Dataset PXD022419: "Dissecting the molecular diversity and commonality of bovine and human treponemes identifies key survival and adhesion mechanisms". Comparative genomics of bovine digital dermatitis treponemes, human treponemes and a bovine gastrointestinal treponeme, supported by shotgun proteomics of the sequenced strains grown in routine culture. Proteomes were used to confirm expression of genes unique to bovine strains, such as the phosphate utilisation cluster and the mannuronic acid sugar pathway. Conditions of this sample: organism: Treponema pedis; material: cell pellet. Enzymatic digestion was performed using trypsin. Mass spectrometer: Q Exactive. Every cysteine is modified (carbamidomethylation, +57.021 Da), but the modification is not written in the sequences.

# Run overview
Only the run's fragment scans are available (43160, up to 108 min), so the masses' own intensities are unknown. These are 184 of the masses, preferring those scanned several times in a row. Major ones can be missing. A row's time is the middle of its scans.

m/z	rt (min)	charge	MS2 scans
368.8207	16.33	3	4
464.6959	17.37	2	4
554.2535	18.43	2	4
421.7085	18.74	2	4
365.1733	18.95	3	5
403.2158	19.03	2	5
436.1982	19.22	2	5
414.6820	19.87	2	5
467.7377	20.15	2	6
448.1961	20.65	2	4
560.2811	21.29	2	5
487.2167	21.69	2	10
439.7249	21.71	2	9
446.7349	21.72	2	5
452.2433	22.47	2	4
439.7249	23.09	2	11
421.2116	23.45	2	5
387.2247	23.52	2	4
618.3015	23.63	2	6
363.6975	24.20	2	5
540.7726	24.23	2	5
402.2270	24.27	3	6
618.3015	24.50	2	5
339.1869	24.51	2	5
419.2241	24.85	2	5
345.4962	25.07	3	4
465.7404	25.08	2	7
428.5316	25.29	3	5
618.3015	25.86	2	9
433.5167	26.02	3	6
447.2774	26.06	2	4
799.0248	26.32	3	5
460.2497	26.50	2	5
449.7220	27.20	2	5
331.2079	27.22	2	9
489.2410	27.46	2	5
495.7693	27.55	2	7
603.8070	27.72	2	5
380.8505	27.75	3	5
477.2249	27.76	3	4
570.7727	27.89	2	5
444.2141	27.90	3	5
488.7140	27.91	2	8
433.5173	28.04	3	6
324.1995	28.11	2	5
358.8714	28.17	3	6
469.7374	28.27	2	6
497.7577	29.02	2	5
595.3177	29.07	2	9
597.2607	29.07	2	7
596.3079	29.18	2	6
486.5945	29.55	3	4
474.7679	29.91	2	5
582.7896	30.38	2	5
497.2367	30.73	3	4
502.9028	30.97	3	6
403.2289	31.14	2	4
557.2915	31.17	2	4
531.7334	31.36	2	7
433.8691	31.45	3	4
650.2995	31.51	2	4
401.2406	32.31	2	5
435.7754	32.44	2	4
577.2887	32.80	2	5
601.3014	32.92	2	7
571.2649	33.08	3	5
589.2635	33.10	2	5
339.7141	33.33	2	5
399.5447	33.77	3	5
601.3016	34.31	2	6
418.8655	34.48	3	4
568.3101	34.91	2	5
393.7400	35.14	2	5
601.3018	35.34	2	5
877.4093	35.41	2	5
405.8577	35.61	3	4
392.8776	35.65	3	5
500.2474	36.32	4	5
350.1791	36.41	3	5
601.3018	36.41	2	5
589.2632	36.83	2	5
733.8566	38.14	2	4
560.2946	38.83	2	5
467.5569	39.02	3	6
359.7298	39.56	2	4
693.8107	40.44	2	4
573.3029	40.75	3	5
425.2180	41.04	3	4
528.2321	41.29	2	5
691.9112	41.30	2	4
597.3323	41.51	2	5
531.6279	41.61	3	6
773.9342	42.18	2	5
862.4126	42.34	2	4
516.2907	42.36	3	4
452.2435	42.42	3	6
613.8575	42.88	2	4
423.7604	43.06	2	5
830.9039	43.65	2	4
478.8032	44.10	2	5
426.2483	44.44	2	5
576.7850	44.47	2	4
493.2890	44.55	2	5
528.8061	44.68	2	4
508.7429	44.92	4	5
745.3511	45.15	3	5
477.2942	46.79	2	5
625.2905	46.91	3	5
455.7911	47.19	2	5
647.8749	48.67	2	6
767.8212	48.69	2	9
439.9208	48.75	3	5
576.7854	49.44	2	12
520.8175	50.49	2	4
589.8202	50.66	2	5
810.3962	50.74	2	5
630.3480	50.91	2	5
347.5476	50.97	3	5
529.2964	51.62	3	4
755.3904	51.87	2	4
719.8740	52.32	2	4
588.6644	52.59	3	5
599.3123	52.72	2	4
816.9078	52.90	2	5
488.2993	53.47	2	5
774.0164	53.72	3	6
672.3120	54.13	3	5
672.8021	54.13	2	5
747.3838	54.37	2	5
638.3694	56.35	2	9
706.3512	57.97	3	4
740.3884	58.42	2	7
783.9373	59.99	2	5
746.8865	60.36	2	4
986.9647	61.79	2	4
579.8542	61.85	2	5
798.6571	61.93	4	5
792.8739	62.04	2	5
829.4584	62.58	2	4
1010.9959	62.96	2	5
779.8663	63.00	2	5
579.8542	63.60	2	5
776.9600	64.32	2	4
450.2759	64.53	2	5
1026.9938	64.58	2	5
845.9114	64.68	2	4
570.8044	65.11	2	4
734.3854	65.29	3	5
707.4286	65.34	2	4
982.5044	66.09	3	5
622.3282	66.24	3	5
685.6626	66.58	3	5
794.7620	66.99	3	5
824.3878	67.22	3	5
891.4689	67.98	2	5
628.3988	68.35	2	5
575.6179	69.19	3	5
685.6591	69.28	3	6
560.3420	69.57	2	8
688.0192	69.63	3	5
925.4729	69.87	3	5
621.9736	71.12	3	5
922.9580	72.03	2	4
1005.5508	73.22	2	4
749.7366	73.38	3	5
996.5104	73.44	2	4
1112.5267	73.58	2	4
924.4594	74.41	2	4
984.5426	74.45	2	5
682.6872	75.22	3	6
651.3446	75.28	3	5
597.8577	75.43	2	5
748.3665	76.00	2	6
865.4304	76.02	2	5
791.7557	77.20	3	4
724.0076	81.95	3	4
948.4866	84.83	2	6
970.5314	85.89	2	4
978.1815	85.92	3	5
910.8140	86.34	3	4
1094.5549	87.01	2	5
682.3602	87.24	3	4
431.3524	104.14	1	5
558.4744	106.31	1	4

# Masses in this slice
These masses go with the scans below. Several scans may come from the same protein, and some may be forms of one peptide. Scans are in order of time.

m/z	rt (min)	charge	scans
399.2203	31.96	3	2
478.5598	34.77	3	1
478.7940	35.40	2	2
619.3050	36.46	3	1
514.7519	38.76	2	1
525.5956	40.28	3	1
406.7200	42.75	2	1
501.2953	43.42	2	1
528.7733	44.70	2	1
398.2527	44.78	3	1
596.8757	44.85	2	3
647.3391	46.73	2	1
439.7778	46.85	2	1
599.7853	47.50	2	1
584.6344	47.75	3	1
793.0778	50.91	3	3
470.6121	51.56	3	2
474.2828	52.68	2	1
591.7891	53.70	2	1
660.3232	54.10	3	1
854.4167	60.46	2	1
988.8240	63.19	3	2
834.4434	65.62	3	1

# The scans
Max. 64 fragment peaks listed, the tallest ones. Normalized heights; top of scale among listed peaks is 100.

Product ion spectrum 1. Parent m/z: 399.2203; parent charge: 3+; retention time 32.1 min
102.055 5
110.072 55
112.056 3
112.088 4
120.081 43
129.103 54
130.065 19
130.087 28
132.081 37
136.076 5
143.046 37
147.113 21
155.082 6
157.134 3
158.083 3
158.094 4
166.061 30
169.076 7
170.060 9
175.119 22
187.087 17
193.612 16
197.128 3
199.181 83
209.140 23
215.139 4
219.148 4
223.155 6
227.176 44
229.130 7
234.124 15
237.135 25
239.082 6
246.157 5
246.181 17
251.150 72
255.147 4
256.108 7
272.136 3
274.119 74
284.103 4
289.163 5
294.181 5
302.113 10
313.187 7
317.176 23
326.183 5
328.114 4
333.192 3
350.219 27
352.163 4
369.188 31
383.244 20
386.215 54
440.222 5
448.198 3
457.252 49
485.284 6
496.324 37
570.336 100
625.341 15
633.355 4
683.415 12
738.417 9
Possible peptides: not identified
Part of the spectrum fits: ILIAPGGR/2 at m/z 398.76, with 175.12: y1, 227.18: b2, 289.16: y3, 386.22: y4, 457.25: y5, 570.34: y6, 683.42: y7

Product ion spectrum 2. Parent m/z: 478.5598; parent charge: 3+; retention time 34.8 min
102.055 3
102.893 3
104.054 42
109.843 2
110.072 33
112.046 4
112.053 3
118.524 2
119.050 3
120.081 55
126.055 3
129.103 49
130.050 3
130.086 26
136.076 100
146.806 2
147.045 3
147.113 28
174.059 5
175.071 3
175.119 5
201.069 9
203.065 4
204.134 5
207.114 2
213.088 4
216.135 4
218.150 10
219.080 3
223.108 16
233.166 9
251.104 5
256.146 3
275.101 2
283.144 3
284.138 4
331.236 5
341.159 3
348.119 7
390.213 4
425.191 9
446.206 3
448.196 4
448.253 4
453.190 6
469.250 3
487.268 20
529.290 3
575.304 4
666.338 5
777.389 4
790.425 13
Possible peptides:
* MDSYFSKEDLAK: firm
From: 4-carboxymuconolactone decarboxylase (pcaC_2, S6A8Q6, Treponema pedis)
Assigned peaks: 102.06: E immonium, 104.05: M immonium, 120.08: F immonium, 129.10: y1-H2O, 130.09: y1-NH3, 136.08: Y immonium, 147.11: y1, 175.07: int(DS-CO), 203.07: int(DS), 216.14: int(SK), 218.15: y2, 219.08: a2, 223.11: int(SY-CO), 251.10: int(SY), 331.24: y3, 469.25: y8(2+), 575.30: y5, 790.43: y7

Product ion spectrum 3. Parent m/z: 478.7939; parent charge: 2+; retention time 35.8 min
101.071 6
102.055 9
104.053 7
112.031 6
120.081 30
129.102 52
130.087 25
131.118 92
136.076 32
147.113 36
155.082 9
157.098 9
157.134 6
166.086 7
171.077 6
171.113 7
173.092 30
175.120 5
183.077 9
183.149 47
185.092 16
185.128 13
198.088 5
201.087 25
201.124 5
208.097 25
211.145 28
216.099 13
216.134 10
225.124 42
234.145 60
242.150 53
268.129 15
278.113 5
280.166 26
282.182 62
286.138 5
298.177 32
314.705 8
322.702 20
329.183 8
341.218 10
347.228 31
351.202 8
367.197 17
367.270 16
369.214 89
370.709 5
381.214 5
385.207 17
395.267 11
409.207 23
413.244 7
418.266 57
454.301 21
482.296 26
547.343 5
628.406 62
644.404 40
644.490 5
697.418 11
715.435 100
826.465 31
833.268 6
Possible peptides:
* IQSPIALSK: firm
From: ATP-dependent 6-phosphofructokinase (pfk, S6A5C1, Treponema pedis)
Assigned peaks: 101.07: Q immonium, 129.10: y1-H2O, 130.09: y1-NH3, 147.11: y1, 201.12: y4-NH3(2+), 216.13: y2-H2O, 225.12: b2-NH3, 234.15: y2, 242.15: b2, 280.17: int(SPI-H2O), 282.18: int(PIA), 298.18: int(SPI), 314.71: y6(2+), 329.18: b3, 347.23: y3, 369.21: int(SPIA), 395.27: int(PIAL), 409.21: b4-NH3, 413.24: y8-H2O(2+), 418.27: y4, 482.30: int(PIALS), 628.41: y6, 715.44: y7, 826.47: y8-NH3

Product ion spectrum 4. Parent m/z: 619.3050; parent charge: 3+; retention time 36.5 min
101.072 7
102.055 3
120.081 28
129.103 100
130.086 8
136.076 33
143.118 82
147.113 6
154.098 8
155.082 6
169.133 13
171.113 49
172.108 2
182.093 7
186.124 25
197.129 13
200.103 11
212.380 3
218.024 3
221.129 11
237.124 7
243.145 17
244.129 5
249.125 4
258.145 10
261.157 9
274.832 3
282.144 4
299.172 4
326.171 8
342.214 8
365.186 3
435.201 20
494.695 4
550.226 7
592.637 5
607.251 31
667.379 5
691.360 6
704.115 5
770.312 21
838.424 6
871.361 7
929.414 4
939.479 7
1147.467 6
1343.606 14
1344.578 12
Possible peptides:
* AVVGGKPVEFTYGDCQK selected as M+1: good
From: Anaerobic ribonucleoside triphosphate reductase (nrdD, S6A8W9, Treponema pedis)
Assigned peaks: 101.07: Q immonium, 102.06: E immonium, 120.08: F immonium, 129.10: y1-H2O, 130.09: y1-NH3, 136.08: Y immonium, 143.12: a2, 147.11: y1, 169.13: int(PV-CO), 171.11: b2, 186.12: int(GK), 197.13: int(PV), 221.13: int(FT-CO), 243.15: int(GGK), 249.13: int(FT), 258.15: y2-NH3, 326.17: int(PVE), 342.21: int(VGGK), 435.20: y3, 550.23: y4, 607.25: y5, 770.31: y6, 871.36: y7, 1147.47: y9

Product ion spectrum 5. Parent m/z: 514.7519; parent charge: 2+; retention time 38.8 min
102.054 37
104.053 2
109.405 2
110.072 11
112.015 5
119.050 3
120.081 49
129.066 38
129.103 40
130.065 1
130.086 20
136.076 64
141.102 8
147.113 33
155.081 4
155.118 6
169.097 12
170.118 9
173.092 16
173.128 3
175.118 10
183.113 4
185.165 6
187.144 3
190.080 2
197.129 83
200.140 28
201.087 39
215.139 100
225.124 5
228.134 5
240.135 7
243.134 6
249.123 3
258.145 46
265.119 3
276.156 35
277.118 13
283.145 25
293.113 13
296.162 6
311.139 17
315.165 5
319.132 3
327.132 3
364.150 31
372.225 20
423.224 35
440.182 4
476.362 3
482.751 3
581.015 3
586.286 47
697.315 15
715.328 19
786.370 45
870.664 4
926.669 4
Possible peptides:
* EIAEYFEK: firm
From: ATP-dependent 6-phosphofructokinase (pfk, S6A5C1, Treponema pedis)
Assigned peaks: 102.05: a1, 120.08: F immonium, 129.10: y1-H2O, 130.09: y1-NH3, 136.08: Y immonium, 147.11: y1, 173.09: int(AE-CO), 201.09: int(AE), 215.14: a2, 225.12: b2-H2O, 243.13: b2, 249.12: int(FE-CO), 258.15: y2-H2O, 265.12: int(EY-CO), 276.16: y2, 277.12: int(FE), 283.15: int(YF-CO), 293.11: int(EY), 296.16: b3-H2O, 311.14: int(YF), 364.15: int(AEY), 423.22: y3, 440.18: int(EYF), 586.29: y4, 697.32: y5-H2O, 715.33: y5, 786.37: y6

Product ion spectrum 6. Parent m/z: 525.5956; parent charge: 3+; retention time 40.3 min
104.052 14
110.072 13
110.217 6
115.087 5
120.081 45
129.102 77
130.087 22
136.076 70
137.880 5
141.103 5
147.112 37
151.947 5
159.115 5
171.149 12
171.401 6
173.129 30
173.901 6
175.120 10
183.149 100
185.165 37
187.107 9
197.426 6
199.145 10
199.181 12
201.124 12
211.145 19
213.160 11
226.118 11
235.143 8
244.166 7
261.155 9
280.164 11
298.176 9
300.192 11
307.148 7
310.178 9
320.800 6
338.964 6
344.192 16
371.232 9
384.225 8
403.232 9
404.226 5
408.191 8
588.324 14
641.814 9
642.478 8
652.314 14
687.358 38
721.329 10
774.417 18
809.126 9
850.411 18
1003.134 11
Possible peptides: no peptide assigned

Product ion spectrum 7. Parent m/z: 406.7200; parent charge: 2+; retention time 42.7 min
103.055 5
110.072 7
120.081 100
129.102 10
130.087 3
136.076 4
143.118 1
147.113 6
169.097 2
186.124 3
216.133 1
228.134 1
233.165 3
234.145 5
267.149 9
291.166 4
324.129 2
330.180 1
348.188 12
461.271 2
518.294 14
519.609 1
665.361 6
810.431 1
Possible peptides:
* FFGLGGSK: firm
From: AMP-dependent synthetase/ligase domain-containing protein (HMPREF9195_00215, A0AA87TH25, Treponema medium)
Assigned peaks: 120.08: F immonium, 129.10: y1-H2O, 130.09: y1-NH3, 147.11: y1, 216.13: y2-H2O, 228.13: int(GLG), 234.15: y2, 267.15: a2, 291.17: y3, 330.18: y4-H2O, 348.19: y4, 461.27: y5, 518.29: y6, 665.36: y7

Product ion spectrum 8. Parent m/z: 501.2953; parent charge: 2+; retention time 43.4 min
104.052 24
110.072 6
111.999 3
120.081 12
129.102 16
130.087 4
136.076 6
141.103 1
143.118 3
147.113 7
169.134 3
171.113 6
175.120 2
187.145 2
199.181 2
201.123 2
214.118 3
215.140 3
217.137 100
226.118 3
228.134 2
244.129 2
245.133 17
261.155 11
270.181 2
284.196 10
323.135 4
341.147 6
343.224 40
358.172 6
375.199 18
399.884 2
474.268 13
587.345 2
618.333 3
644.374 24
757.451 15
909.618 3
Possible peptides:
* MLIGLVNNK: firm
From: ATP-dependent 6-phosphofructokinase (pfk, S6A5C1, Treponema pedis)
Assigned peaks: 104.05: M immonium, 129.10: y1-H2O, 130.09: y1-NH3, 143.12: int(IG-CO), 147.11: y1, 171.11: int(IG), 214.12: int(VN), 217.14: a2, 244.13: y2-NH3, 245.13: b2, 261.16: y2, 270.18: int(GLV), 284.20: int(LIG), 358.17: y3-NH3, 375.20: y3, 474.27: y4, 587.35: y5, 644.37: y6, 757.45: y7

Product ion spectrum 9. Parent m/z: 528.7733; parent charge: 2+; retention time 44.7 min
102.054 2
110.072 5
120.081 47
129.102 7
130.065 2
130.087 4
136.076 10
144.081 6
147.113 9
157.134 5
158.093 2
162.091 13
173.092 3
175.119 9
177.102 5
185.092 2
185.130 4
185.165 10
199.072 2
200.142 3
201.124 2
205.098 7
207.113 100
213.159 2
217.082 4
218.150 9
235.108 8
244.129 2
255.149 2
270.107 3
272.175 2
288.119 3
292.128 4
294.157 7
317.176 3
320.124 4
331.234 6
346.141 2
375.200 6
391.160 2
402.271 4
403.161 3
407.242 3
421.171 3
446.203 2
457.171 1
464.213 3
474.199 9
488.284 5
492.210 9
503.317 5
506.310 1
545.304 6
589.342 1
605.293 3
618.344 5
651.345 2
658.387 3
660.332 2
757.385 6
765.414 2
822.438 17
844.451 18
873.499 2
Possible peptides:
* SFGFDTAIAK: firm
From: ATP-dependent 6-phosphofructokinase (pfk, S6A5C1, Treponema pedis)
Assigned peaks: 120.08: F immonium, 129.10: y1-H2O, 130.09: y1-NH3, 147.11: y1, 157.13: int(AI-CO), 173.09: int(TA), 177.10: int(FG-CO), 185.13: int(AI), 199.07: int(DT-H2O), 201.12: y2-NH3, 205.10: int(FG), 207.11: a2, 217.08: int(DT), 218.15: y2, 235.11: b2, 270.11: int(DTA-H2O), 288.12: int(DTA), 292.13: b3, 320.12: int(GFD), 331.23: y3, 402.27: y4, 421.17: int(GFDT), 503.32: y5, 618.34: y6, 765.41: y7, 822.44: y8

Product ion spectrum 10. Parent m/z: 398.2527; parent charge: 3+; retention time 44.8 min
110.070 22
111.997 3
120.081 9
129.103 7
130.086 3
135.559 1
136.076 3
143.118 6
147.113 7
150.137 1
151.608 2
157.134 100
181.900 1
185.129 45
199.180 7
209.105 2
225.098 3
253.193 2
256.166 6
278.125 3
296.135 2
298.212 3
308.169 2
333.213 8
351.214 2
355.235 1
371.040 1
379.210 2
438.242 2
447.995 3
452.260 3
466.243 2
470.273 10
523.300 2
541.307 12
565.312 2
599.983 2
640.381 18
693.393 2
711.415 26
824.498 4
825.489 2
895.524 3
Possible peptides:
* ALIALAVAHSVK: firm
From: 4-carboxymuconolactone decarboxylase (pcaC_2, S6A8Q6, Treponema pedis)
Assigned peaks: 110.07: H immonium, 129.10: y1-H2O, 130.09: y1-NH3, 147.11: y1, 157.13: a2, 185.13: b2, 209.11: int(AH), 225.10: int(HS), 256.17: int(ALA), 278.13: int(AHS-H2O), 296.14: int(AHS), 298.21: b3, 333.21: y3, 355.24: int(ALAV), 379.21: int(AVAH), 452.26: y4-H2O, 470.27: y4, 523.30: y5-H2O, 541.31: y5, 640.38: y6, 711.42: y7, 824.50: y8

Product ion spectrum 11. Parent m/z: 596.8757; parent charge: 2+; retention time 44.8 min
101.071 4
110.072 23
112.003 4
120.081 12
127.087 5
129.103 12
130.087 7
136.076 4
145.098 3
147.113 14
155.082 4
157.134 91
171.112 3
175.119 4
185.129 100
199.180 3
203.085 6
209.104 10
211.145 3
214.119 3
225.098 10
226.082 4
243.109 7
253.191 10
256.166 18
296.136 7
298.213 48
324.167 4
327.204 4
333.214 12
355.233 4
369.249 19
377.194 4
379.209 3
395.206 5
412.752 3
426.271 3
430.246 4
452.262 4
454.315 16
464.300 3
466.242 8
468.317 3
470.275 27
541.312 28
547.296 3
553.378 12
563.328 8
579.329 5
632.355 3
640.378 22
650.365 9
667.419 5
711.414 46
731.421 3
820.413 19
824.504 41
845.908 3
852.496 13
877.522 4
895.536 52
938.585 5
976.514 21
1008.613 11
Same neutral mass as scan 10, in a different charge state and at about the same time. Shared peaks include that scan's b3, y1, y3, y4, y5, y6, y7 and y8.
Possible peptides:
* ALIALAVAHSVK: firm
From: 4-carboxymuconolactone decarboxylase (pcaC_2, S6A8Q6, Treponema pedis)
Assigned peaks: 110.07: H immonium, 129.10: y1-H2O, 130.09: y1-NH3, 147.11: y1, 157.13: a2, 171.11: int(AV), 185.13: b2, 209.10: int(AH), 225.10: int(HS), 256.17: int(ALA), 296.14: int(AHS), 298.21: b3, 324.17: int(HSV), 333.21: y3, 355.23: int(ALAV), 369.25: b4, 379.21: int(AVAH), 395.21: int(VAHS), 412.75: y8(2+), 452.26: y4-H2O, 470.28: y4, 541.31: y5, 553.38: b6, 640.38: y6, 711.41: y7, 824.50: y8, 877.52: y9-H2O, 895.54: y9, 1008.61: y10

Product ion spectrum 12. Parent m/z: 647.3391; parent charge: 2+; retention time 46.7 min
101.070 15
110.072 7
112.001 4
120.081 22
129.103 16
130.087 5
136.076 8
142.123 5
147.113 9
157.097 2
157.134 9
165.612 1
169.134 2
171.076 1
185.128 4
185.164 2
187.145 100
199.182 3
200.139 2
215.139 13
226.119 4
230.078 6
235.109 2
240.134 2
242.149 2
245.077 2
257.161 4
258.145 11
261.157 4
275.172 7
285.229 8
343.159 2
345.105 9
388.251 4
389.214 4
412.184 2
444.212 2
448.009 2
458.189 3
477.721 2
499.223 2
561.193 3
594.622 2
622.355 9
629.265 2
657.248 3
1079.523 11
Possible peptides:
* TIDNDLSFIQK: firm
From: ATP-dependent 6-phosphofructokinase (pfk, S6A5C1, Treponema pedis)
Assigned peaks: 101.07: Q immonium, 120.08: F immonium, 129.10: y1-H2O, 130.09: y1-NH3, 147.11: y1, 187.15: a2, 215.14: b2, 230.08: int(DN), 235.11: int(SF), 242.15: int(IQ), 257.16: y2-H2O, 258.15: y2-NH3, 275.17: y2, 343.16: int(IDN), 345.11: int(DND), 388.25: y3, 444.21: b4, 458.19: int(IDND), 622.36: y5, 1079.52: y9

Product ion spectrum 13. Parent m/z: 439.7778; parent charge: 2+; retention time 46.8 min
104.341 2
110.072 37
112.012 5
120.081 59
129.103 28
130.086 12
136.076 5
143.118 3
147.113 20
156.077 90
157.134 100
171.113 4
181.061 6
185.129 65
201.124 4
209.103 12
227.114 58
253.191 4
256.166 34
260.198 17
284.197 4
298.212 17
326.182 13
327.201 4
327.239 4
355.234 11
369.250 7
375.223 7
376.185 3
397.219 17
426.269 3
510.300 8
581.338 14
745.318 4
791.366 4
Compared with scan 10, the neutral mass is about 314.20 Da lighter. Recurring here: that scan's b2 and b3. Moved by the same mass: scan 10's y4 to 156.08 (y1 here), y5 to 227.11 (y2 here), y6 to 326.18 (y3 here), y7 to 397.22 (y4 here), y8 to 510.30 (y5 here).
Possible peptides:
* ALIALAVAH: firm
From: 4-carboxymuconolactone decarboxylase (pcaC_2, S6A8Q6, Treponema pedis)
Assigned peaks: 110.07: H immonium, 143.12: int(AV-CO), 156.08: y1, 157.13: a2, 171.11: int(AV), 185.13: b2, 209.10: y2-H2O, 227.11: y2, 256.17: int(ALA), 284.20: int(LAV), 298.21: b3, 326.18: y3, 355.23: int(ALAV), 369.25: b4, 397.22: y4, 510.30: y5, 581.34: y6

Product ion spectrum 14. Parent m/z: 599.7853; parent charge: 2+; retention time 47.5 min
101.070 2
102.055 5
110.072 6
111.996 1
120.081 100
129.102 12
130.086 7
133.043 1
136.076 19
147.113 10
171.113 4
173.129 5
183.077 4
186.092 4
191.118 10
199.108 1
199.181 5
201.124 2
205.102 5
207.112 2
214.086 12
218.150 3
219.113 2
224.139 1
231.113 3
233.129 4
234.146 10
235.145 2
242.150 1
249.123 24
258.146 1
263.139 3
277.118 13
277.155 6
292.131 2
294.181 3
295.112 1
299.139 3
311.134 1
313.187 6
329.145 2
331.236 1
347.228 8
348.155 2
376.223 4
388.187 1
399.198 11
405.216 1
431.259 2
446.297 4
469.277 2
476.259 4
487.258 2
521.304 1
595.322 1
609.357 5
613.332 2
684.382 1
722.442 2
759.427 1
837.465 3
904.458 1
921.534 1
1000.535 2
Possible peptides:
* FM[Oxidation]GYYGAVFK: firm
From: 4-carboxymuconolactone decarboxylase (pcaC_2, S6A8Q6, Treponema pedis)
Assigned peaks: 120.08: F immonium, 129.10: y1-H2O, 130.09: y1-NH3, 136.08: Y immonium, 147.11: y1, 171.11: int(AV), 231.11: b2-CH4SO, 277.16: y2-NH3, 292.13: int(YGA), 294.18: y2, 295.11: b2, 376.22: y3-NH3, 521.30: y5, 904.46: y8
Another precursor seems to contribute: FEAQIYVLSK/2 at m/z 599.33, with 234.15: y2, 277.12: b2, 347.23: y3, 348.16: b3, 446.30: y4, 609.36: y5, 722.44: y6

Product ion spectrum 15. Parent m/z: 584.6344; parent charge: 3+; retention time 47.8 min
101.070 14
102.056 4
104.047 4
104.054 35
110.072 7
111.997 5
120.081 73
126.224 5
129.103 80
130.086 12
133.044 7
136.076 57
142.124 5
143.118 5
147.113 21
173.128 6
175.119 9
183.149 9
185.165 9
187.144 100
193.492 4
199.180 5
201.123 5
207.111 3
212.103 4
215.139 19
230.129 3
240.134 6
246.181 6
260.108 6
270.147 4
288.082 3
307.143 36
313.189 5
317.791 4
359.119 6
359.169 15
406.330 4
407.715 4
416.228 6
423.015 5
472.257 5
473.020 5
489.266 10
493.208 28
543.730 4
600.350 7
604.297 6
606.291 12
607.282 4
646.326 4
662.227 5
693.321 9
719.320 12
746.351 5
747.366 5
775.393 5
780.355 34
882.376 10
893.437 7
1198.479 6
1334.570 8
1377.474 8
Possible peptides:
* MQKPNFLISSLGECK: firm
From: ATP-dependent 6-phosphofructokinase (pfk, S6A5C1, Treponema pedis)
Assigned peaks: 101.07: Q immonium, 102.06: E immonium, 104.05: M immonium, 120.08: F immonium, 129.10: y1-H2O, 130.09: y1-NH3, 133.04: C(cam) immonium, 147.11: y1, 260.11: b2, 307.14: y2, 359.17: int(PNF), 472.26: int(PNFL), 493.21: y4, 606.29: y5, 693.32: y6, 780.36: y7, 893.44: y8

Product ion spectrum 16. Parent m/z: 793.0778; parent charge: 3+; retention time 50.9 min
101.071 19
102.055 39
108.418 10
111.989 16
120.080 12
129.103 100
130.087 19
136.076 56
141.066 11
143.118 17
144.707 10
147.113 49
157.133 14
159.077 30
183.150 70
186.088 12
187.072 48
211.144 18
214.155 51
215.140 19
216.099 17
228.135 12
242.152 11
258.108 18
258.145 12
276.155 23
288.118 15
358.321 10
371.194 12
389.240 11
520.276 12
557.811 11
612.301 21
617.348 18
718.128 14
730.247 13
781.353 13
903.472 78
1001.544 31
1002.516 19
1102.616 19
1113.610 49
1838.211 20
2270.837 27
Possible peptides:
* YKIDASLGETGEPLTNADIIEK: good
From: ATP-dependent 6-phosphofructokinase (pfk, S6A5C1, Treponema pedis)
Assigned peaks: 102.06: E immonium, 129.10: y1-H2O, 130.09: y1-NH3, 136.08: Y immonium, 147.11: y1, 258.15: y2-H2O, 276.16: y2, 288.12: int(GET), 389.24: y3, 520.28: b4, 612.30: int(PLTNAD), 617.35: y5, 903.47: y8, 1113.61: y10

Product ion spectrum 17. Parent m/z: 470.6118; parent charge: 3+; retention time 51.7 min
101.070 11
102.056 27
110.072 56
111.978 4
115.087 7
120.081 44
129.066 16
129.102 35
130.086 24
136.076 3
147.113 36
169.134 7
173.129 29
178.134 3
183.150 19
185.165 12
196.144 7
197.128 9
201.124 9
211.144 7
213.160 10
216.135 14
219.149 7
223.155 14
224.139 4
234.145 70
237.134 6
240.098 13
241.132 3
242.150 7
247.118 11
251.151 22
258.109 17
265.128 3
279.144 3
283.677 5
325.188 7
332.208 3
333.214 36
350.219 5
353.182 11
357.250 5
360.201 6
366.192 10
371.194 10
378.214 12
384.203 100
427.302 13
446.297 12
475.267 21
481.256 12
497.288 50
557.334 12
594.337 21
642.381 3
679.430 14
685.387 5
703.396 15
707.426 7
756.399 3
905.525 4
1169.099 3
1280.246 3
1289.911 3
Possible peptides:
* FVHLPIEQIVSK: firm
From: ATP-dependent 6-phosphofructokinase (pfk, S6A5C1, Treponema pedis)
Assigned peaks: 101.07: Q immonium, 102.06: E immonium, 110.07: H immonium, 120.08: F immonium, 129.10: y1-H2O, 130.09: y1-NH3, 147.11: y1, 183.15: int(LP-CO), 185.17: int(IV-CO), 211.14: int(LP), 213.16: int(IV), 216.14: y2-H2O, 219.15: a2, 223.16: int(HL-CO), 234.15: y2, 237.13: int(VH), 240.10: int(EQ-H2O), 242.15: int(QI), 251.15: int(HL), 258.11: int(EQ), 333.21: y3, 350.22: int(VHL), 353.18: int(IEQ-H2O), 366.19: b3-H2O, 371.19: int(IEQ), 384.20: b3, 446.30: y4, 497.29: b4, 557.33: y5-NH3, 594.34: b5, 679.43: a6, 685.39: y6-H2O, 703.40: y6, 707.43: b6

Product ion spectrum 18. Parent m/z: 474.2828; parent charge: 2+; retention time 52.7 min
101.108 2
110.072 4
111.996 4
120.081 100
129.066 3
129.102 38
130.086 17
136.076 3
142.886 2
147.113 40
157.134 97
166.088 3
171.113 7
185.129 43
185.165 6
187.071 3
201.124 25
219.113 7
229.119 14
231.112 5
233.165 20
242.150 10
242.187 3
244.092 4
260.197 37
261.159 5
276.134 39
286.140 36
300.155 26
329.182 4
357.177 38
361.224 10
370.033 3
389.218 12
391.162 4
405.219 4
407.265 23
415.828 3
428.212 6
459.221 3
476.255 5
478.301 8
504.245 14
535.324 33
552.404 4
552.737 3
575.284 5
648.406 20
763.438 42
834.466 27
Possible peptides:
* LADIGAFLK: firm
From: ATP-dependent 6-phosphofructokinase (pfk, S6A5C1, Treponema pedis)
Assigned peaks: 101.11: K immonium, 120.08: F immonium, 129.07: int(GA), 129.10: y1-H2O, 130.09: y1-NH3, 147.11: y1, 157.13: a2, 171.11: int(IG), 185.13: b2, 187.07: int(AD), 201.12: int(DI-CO), 219.11: int(AF), 229.12: int(DI), 233.17: int(FL-CO), 242.15: int(IGA), 242.19: y2-H2O, 260.20: y2, 261.16: int(FL), 276.13: int(GAF), 286.14: int(DIG), 300.16: b3, 357.18: int(ADIG), 389.22: int(IGAF), 407.27: y3, 478.30: y4, 535.32: y5, 648.41: y6, 763.44: y7, 834.47: y8

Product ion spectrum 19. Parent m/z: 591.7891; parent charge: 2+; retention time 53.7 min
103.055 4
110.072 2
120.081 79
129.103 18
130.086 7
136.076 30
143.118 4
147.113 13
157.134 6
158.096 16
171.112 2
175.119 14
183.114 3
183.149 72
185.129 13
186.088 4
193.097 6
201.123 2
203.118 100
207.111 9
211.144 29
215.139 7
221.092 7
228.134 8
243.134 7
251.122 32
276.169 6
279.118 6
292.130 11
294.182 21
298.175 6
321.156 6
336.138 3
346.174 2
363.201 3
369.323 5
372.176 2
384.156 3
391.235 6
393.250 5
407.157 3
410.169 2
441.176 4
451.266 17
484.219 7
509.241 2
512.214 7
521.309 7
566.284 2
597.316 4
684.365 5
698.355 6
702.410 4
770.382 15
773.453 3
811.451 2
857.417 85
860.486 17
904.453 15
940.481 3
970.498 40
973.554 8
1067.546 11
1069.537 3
Against scan 14, the neutral mass is about 15.99 Da lighter. Recurring here: that scan's y1, y2, y5 and y8. Moved by the same mass: scan 14's b2 to 279.12.
Possible peptides:
* FMGYYGAVFK: firm
From: 4-carboxymuconolactone decarboxylase (pcaC_2, S6A8Q6, Treponema pedis)
Assigned peaks: 120.08: F immonium, 129.10: y1-H2O, 130.09: y1-NH3, 136.08: Y immonium, 147.11: y1, 228.13: int(GAV), 251.12: a2, 276.17: y2-H2O, 279.12: b2, 292.13: int(YGA), 294.18: y2, 336.14: b3, 384.16: int(GYY), 393.25: y3, 441.18: int(GYYG), 521.31: y5, 904.45: y8
Another precursor seems to contribute: IPISGFDLYR/2 at m/z 590.82, with 175.12: y1, 211.14: b2, 451.27: y3, 770.38: y6, 857.42: y7, 970.50: y8

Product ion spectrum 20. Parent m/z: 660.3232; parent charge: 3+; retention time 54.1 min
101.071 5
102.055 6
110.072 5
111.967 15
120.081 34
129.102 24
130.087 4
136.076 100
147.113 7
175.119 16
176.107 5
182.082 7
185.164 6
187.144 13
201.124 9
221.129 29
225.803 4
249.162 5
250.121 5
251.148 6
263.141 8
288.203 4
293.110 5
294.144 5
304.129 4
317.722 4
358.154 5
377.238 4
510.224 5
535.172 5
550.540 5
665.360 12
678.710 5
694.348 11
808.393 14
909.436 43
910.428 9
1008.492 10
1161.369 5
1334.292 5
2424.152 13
Possible peptides:
* IHGDSIANYVEDTEFIR: firm
From: ATP-dependent 6-phosphofructokinase (pfk, S6A5C1, Treponema pedis)
Assigned peaks: 102.06: E immonium, 110.07: H immonium, 120.08: F immonium, 136.08: Y immonium, 175.12: y1, 201.12: int(SI), 251.15: b2, 263.14: int(YV), 288.20: y2, 510.22: b5, 665.36: y5, 694.35: b7, 808.39: b8, 909.44: y7, 1008.49: y8

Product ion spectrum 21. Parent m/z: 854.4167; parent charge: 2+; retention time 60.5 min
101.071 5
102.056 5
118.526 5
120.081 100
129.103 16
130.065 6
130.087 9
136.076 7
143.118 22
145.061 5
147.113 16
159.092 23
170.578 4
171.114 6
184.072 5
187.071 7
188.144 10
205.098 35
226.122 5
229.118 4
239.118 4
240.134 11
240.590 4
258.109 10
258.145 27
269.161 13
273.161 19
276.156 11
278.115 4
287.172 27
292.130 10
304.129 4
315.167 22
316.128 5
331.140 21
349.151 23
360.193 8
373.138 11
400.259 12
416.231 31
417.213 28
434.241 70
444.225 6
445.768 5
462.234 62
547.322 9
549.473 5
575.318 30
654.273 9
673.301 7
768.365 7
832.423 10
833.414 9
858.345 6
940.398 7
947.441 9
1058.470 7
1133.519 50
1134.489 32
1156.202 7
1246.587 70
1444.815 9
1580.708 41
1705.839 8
Possible peptides:
* FGSGILGEDAGELWEK: firm
From: 4-carboxymuconolactone decarboxylase (pcaC_2, S6A8Q6, Treponema pedis)
Assigned peaks: 102.06: E immonium, 120.08: F immonium, 129.10: y1-H2O, 130.09: y1-NH3, 143.12: int(GI-CO), 145.06: int(GS), 147.11: y1, 159.09: W immonium, 171.11: int(GI), 187.07: int(GE), 205.10: b2, 258.11: int(AGE), 258.15: y2-H2O, 276.16: y2, 292.13: b3, 315.17: int(GSGI), 316.13: int(WE), 331.14: b4-H2O, 349.15: b4, 373.14: int(GEDA), 434.24: a5, 444.23: b5-H2O, 462.23: b5, 547.32: a6, 575.32: b6, 832.42: y7, 947.44: b10, 1058.47: y9-H2O, 1133.52: b12, 1246.59: b13

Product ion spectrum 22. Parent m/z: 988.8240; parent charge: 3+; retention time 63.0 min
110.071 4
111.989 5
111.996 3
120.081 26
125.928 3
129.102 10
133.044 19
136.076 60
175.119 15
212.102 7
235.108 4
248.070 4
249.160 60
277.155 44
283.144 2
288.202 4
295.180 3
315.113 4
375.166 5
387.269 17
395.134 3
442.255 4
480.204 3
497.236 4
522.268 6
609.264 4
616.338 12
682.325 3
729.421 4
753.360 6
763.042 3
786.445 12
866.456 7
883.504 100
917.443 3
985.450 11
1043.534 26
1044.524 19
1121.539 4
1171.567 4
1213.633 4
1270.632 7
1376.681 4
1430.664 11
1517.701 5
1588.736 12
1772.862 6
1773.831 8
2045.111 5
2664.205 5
Possible peptides:
* IYFSPNYVHAAIASCGGICPGINDVIR: firm
From: ATP-dependent 6-phosphofructokinase (pfk, S6A5C1, Treponema pedis)
Assigned peaks: 110.07: H immonium, 120.08: F immonium, 133.04: C(cam) immonium, 136.08: Y immonium, 175.12: y1, 212.10: int(PN), 235.11: int(FS), 248.07: int(SC), 249.16: a2, 277.16: b2, 288.20: y2, 315.11: int(CPG), 375.17: int(PNY), 387.27: y3, 442.26: y8(2+), 497.24: int(PGIND), 522.27: y9(2+), 616.34: y5, 682.33: int(PNYVHA), 729.42: y6, 786.45: y7, 866.46: y8-NH3, 883.50: y8, 1043.53: y9, 1121.54: b9, 1213.63: y11, 1270.63: y12, 1376.68: b12, 1430.66: y13, 1517.70: y14, 1588.74: y15, 1772.86: y17

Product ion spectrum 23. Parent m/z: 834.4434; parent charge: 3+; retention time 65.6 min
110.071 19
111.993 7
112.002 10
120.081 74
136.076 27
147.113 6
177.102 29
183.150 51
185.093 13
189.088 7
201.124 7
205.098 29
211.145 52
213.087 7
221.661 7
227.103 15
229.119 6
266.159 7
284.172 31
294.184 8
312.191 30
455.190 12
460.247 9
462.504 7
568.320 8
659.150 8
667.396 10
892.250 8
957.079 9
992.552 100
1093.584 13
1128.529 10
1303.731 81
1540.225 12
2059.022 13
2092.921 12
Possible peptides:
* GFISEYGFSPIPLTPEVVNGIHK: good
From: ATP-dependent 6-phosphofructokinase (pfk, S6A5C1, Treponema pedis)
Assigned peaks: 110.07: H immonium, 120.08: F immonium, 136.08: Y immonium, 147.11: y1, 177.10: a2, 183.15: int(PI-CO), 185.09: int(SP), 201.12: int(IS), 205.10: b2, 211.15: int(PI), 227.10: int(PE), 229.12: int(EV), 266.16: y2-H2O, 284.17: y2, 294.18: int(PLT-H2O), 312.19: int(PLT), 455.19: int(YGFS), 568.32: y5, 667.40: y6, 992.55: y9, 1303.73: y12

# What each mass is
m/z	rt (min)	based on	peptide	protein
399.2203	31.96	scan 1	no label	-
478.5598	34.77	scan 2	MDSYFSKEDLAK	4-carboxymuconolactone decarboxylase (S6A8Q6)
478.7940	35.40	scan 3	IQSPIALSK	pfk
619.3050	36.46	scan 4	AVVGGKPVEFTYGDCQK selected as M+1	nrdD
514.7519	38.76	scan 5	EIAEYFEK	pfk
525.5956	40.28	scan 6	no label	-
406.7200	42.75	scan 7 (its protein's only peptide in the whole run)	FFGLGGSK	AMP-dependent synthetase/ligase domain-containing protein (A0AA87TH25) (rests on one peptide)
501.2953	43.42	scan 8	MLIGLVNNK	pfk
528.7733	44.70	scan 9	SFGFDTAIAK	pfk
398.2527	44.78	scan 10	ALIALAVAHSVK	4-carboxymuconolactone decarboxylase (S6A8Q6)
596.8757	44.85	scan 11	ALIALAVAHSVK	4-carboxymuconolactone decarboxylase (S6A8Q6)
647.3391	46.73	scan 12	TIDNDLSFIQK	pfk
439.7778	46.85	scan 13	ALIALAVAH	4-carboxymuconolactone decarboxylase (S6A8Q6)
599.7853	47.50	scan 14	FM[Oxidation]GYYGAVFK	4-carboxymuconolactone decarboxylase (S6A8Q6)
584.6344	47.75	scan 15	MQKPNFLISSLGECK	pfk
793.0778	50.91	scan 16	YKIDASLGETGEPLTNADIIEK	pfk
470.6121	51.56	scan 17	FVHLPIEQIVSK	pfk
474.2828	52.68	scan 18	LADIGAFLK	pfk
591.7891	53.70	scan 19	FMGYYGAVFK	4-carboxymuconolactone decarboxylase (S6A8Q6)
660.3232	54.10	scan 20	IHGDSIANYVEDTEFIR	pfk
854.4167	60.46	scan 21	FGSGILGEDAGELWEK	4-carboxymuconolactone decarboxylase (S6A8Q6)
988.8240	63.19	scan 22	IYFSPNYVHAAIASCGGICPGINDVIR	pfk
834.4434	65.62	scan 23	GFISEYGFSPIPLTPEVVNGIHK	pfk

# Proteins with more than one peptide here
- Scans 2, 10, 11, 13, 14, 19 and 21: 5 peptides of 4-carboxymuconolactone decarboxylase (pcaC_2, S6A8Q6, Treponema pedis). These scans cover residues 1-38 and 48-59 of its 113 residues.
- Scans 3, 5, 8, 9, 12, 15, 16, 17, 18, 20, 22 and 23: 12 peptides of ATP-dependent 6-phosphofructokinase (pfk, S6A5C1, Treponema pedis). These scans cover residues 1-63, 70-96, 120-142, 207-227, 329-337, 339-346 and 393-413 of its 438 residues.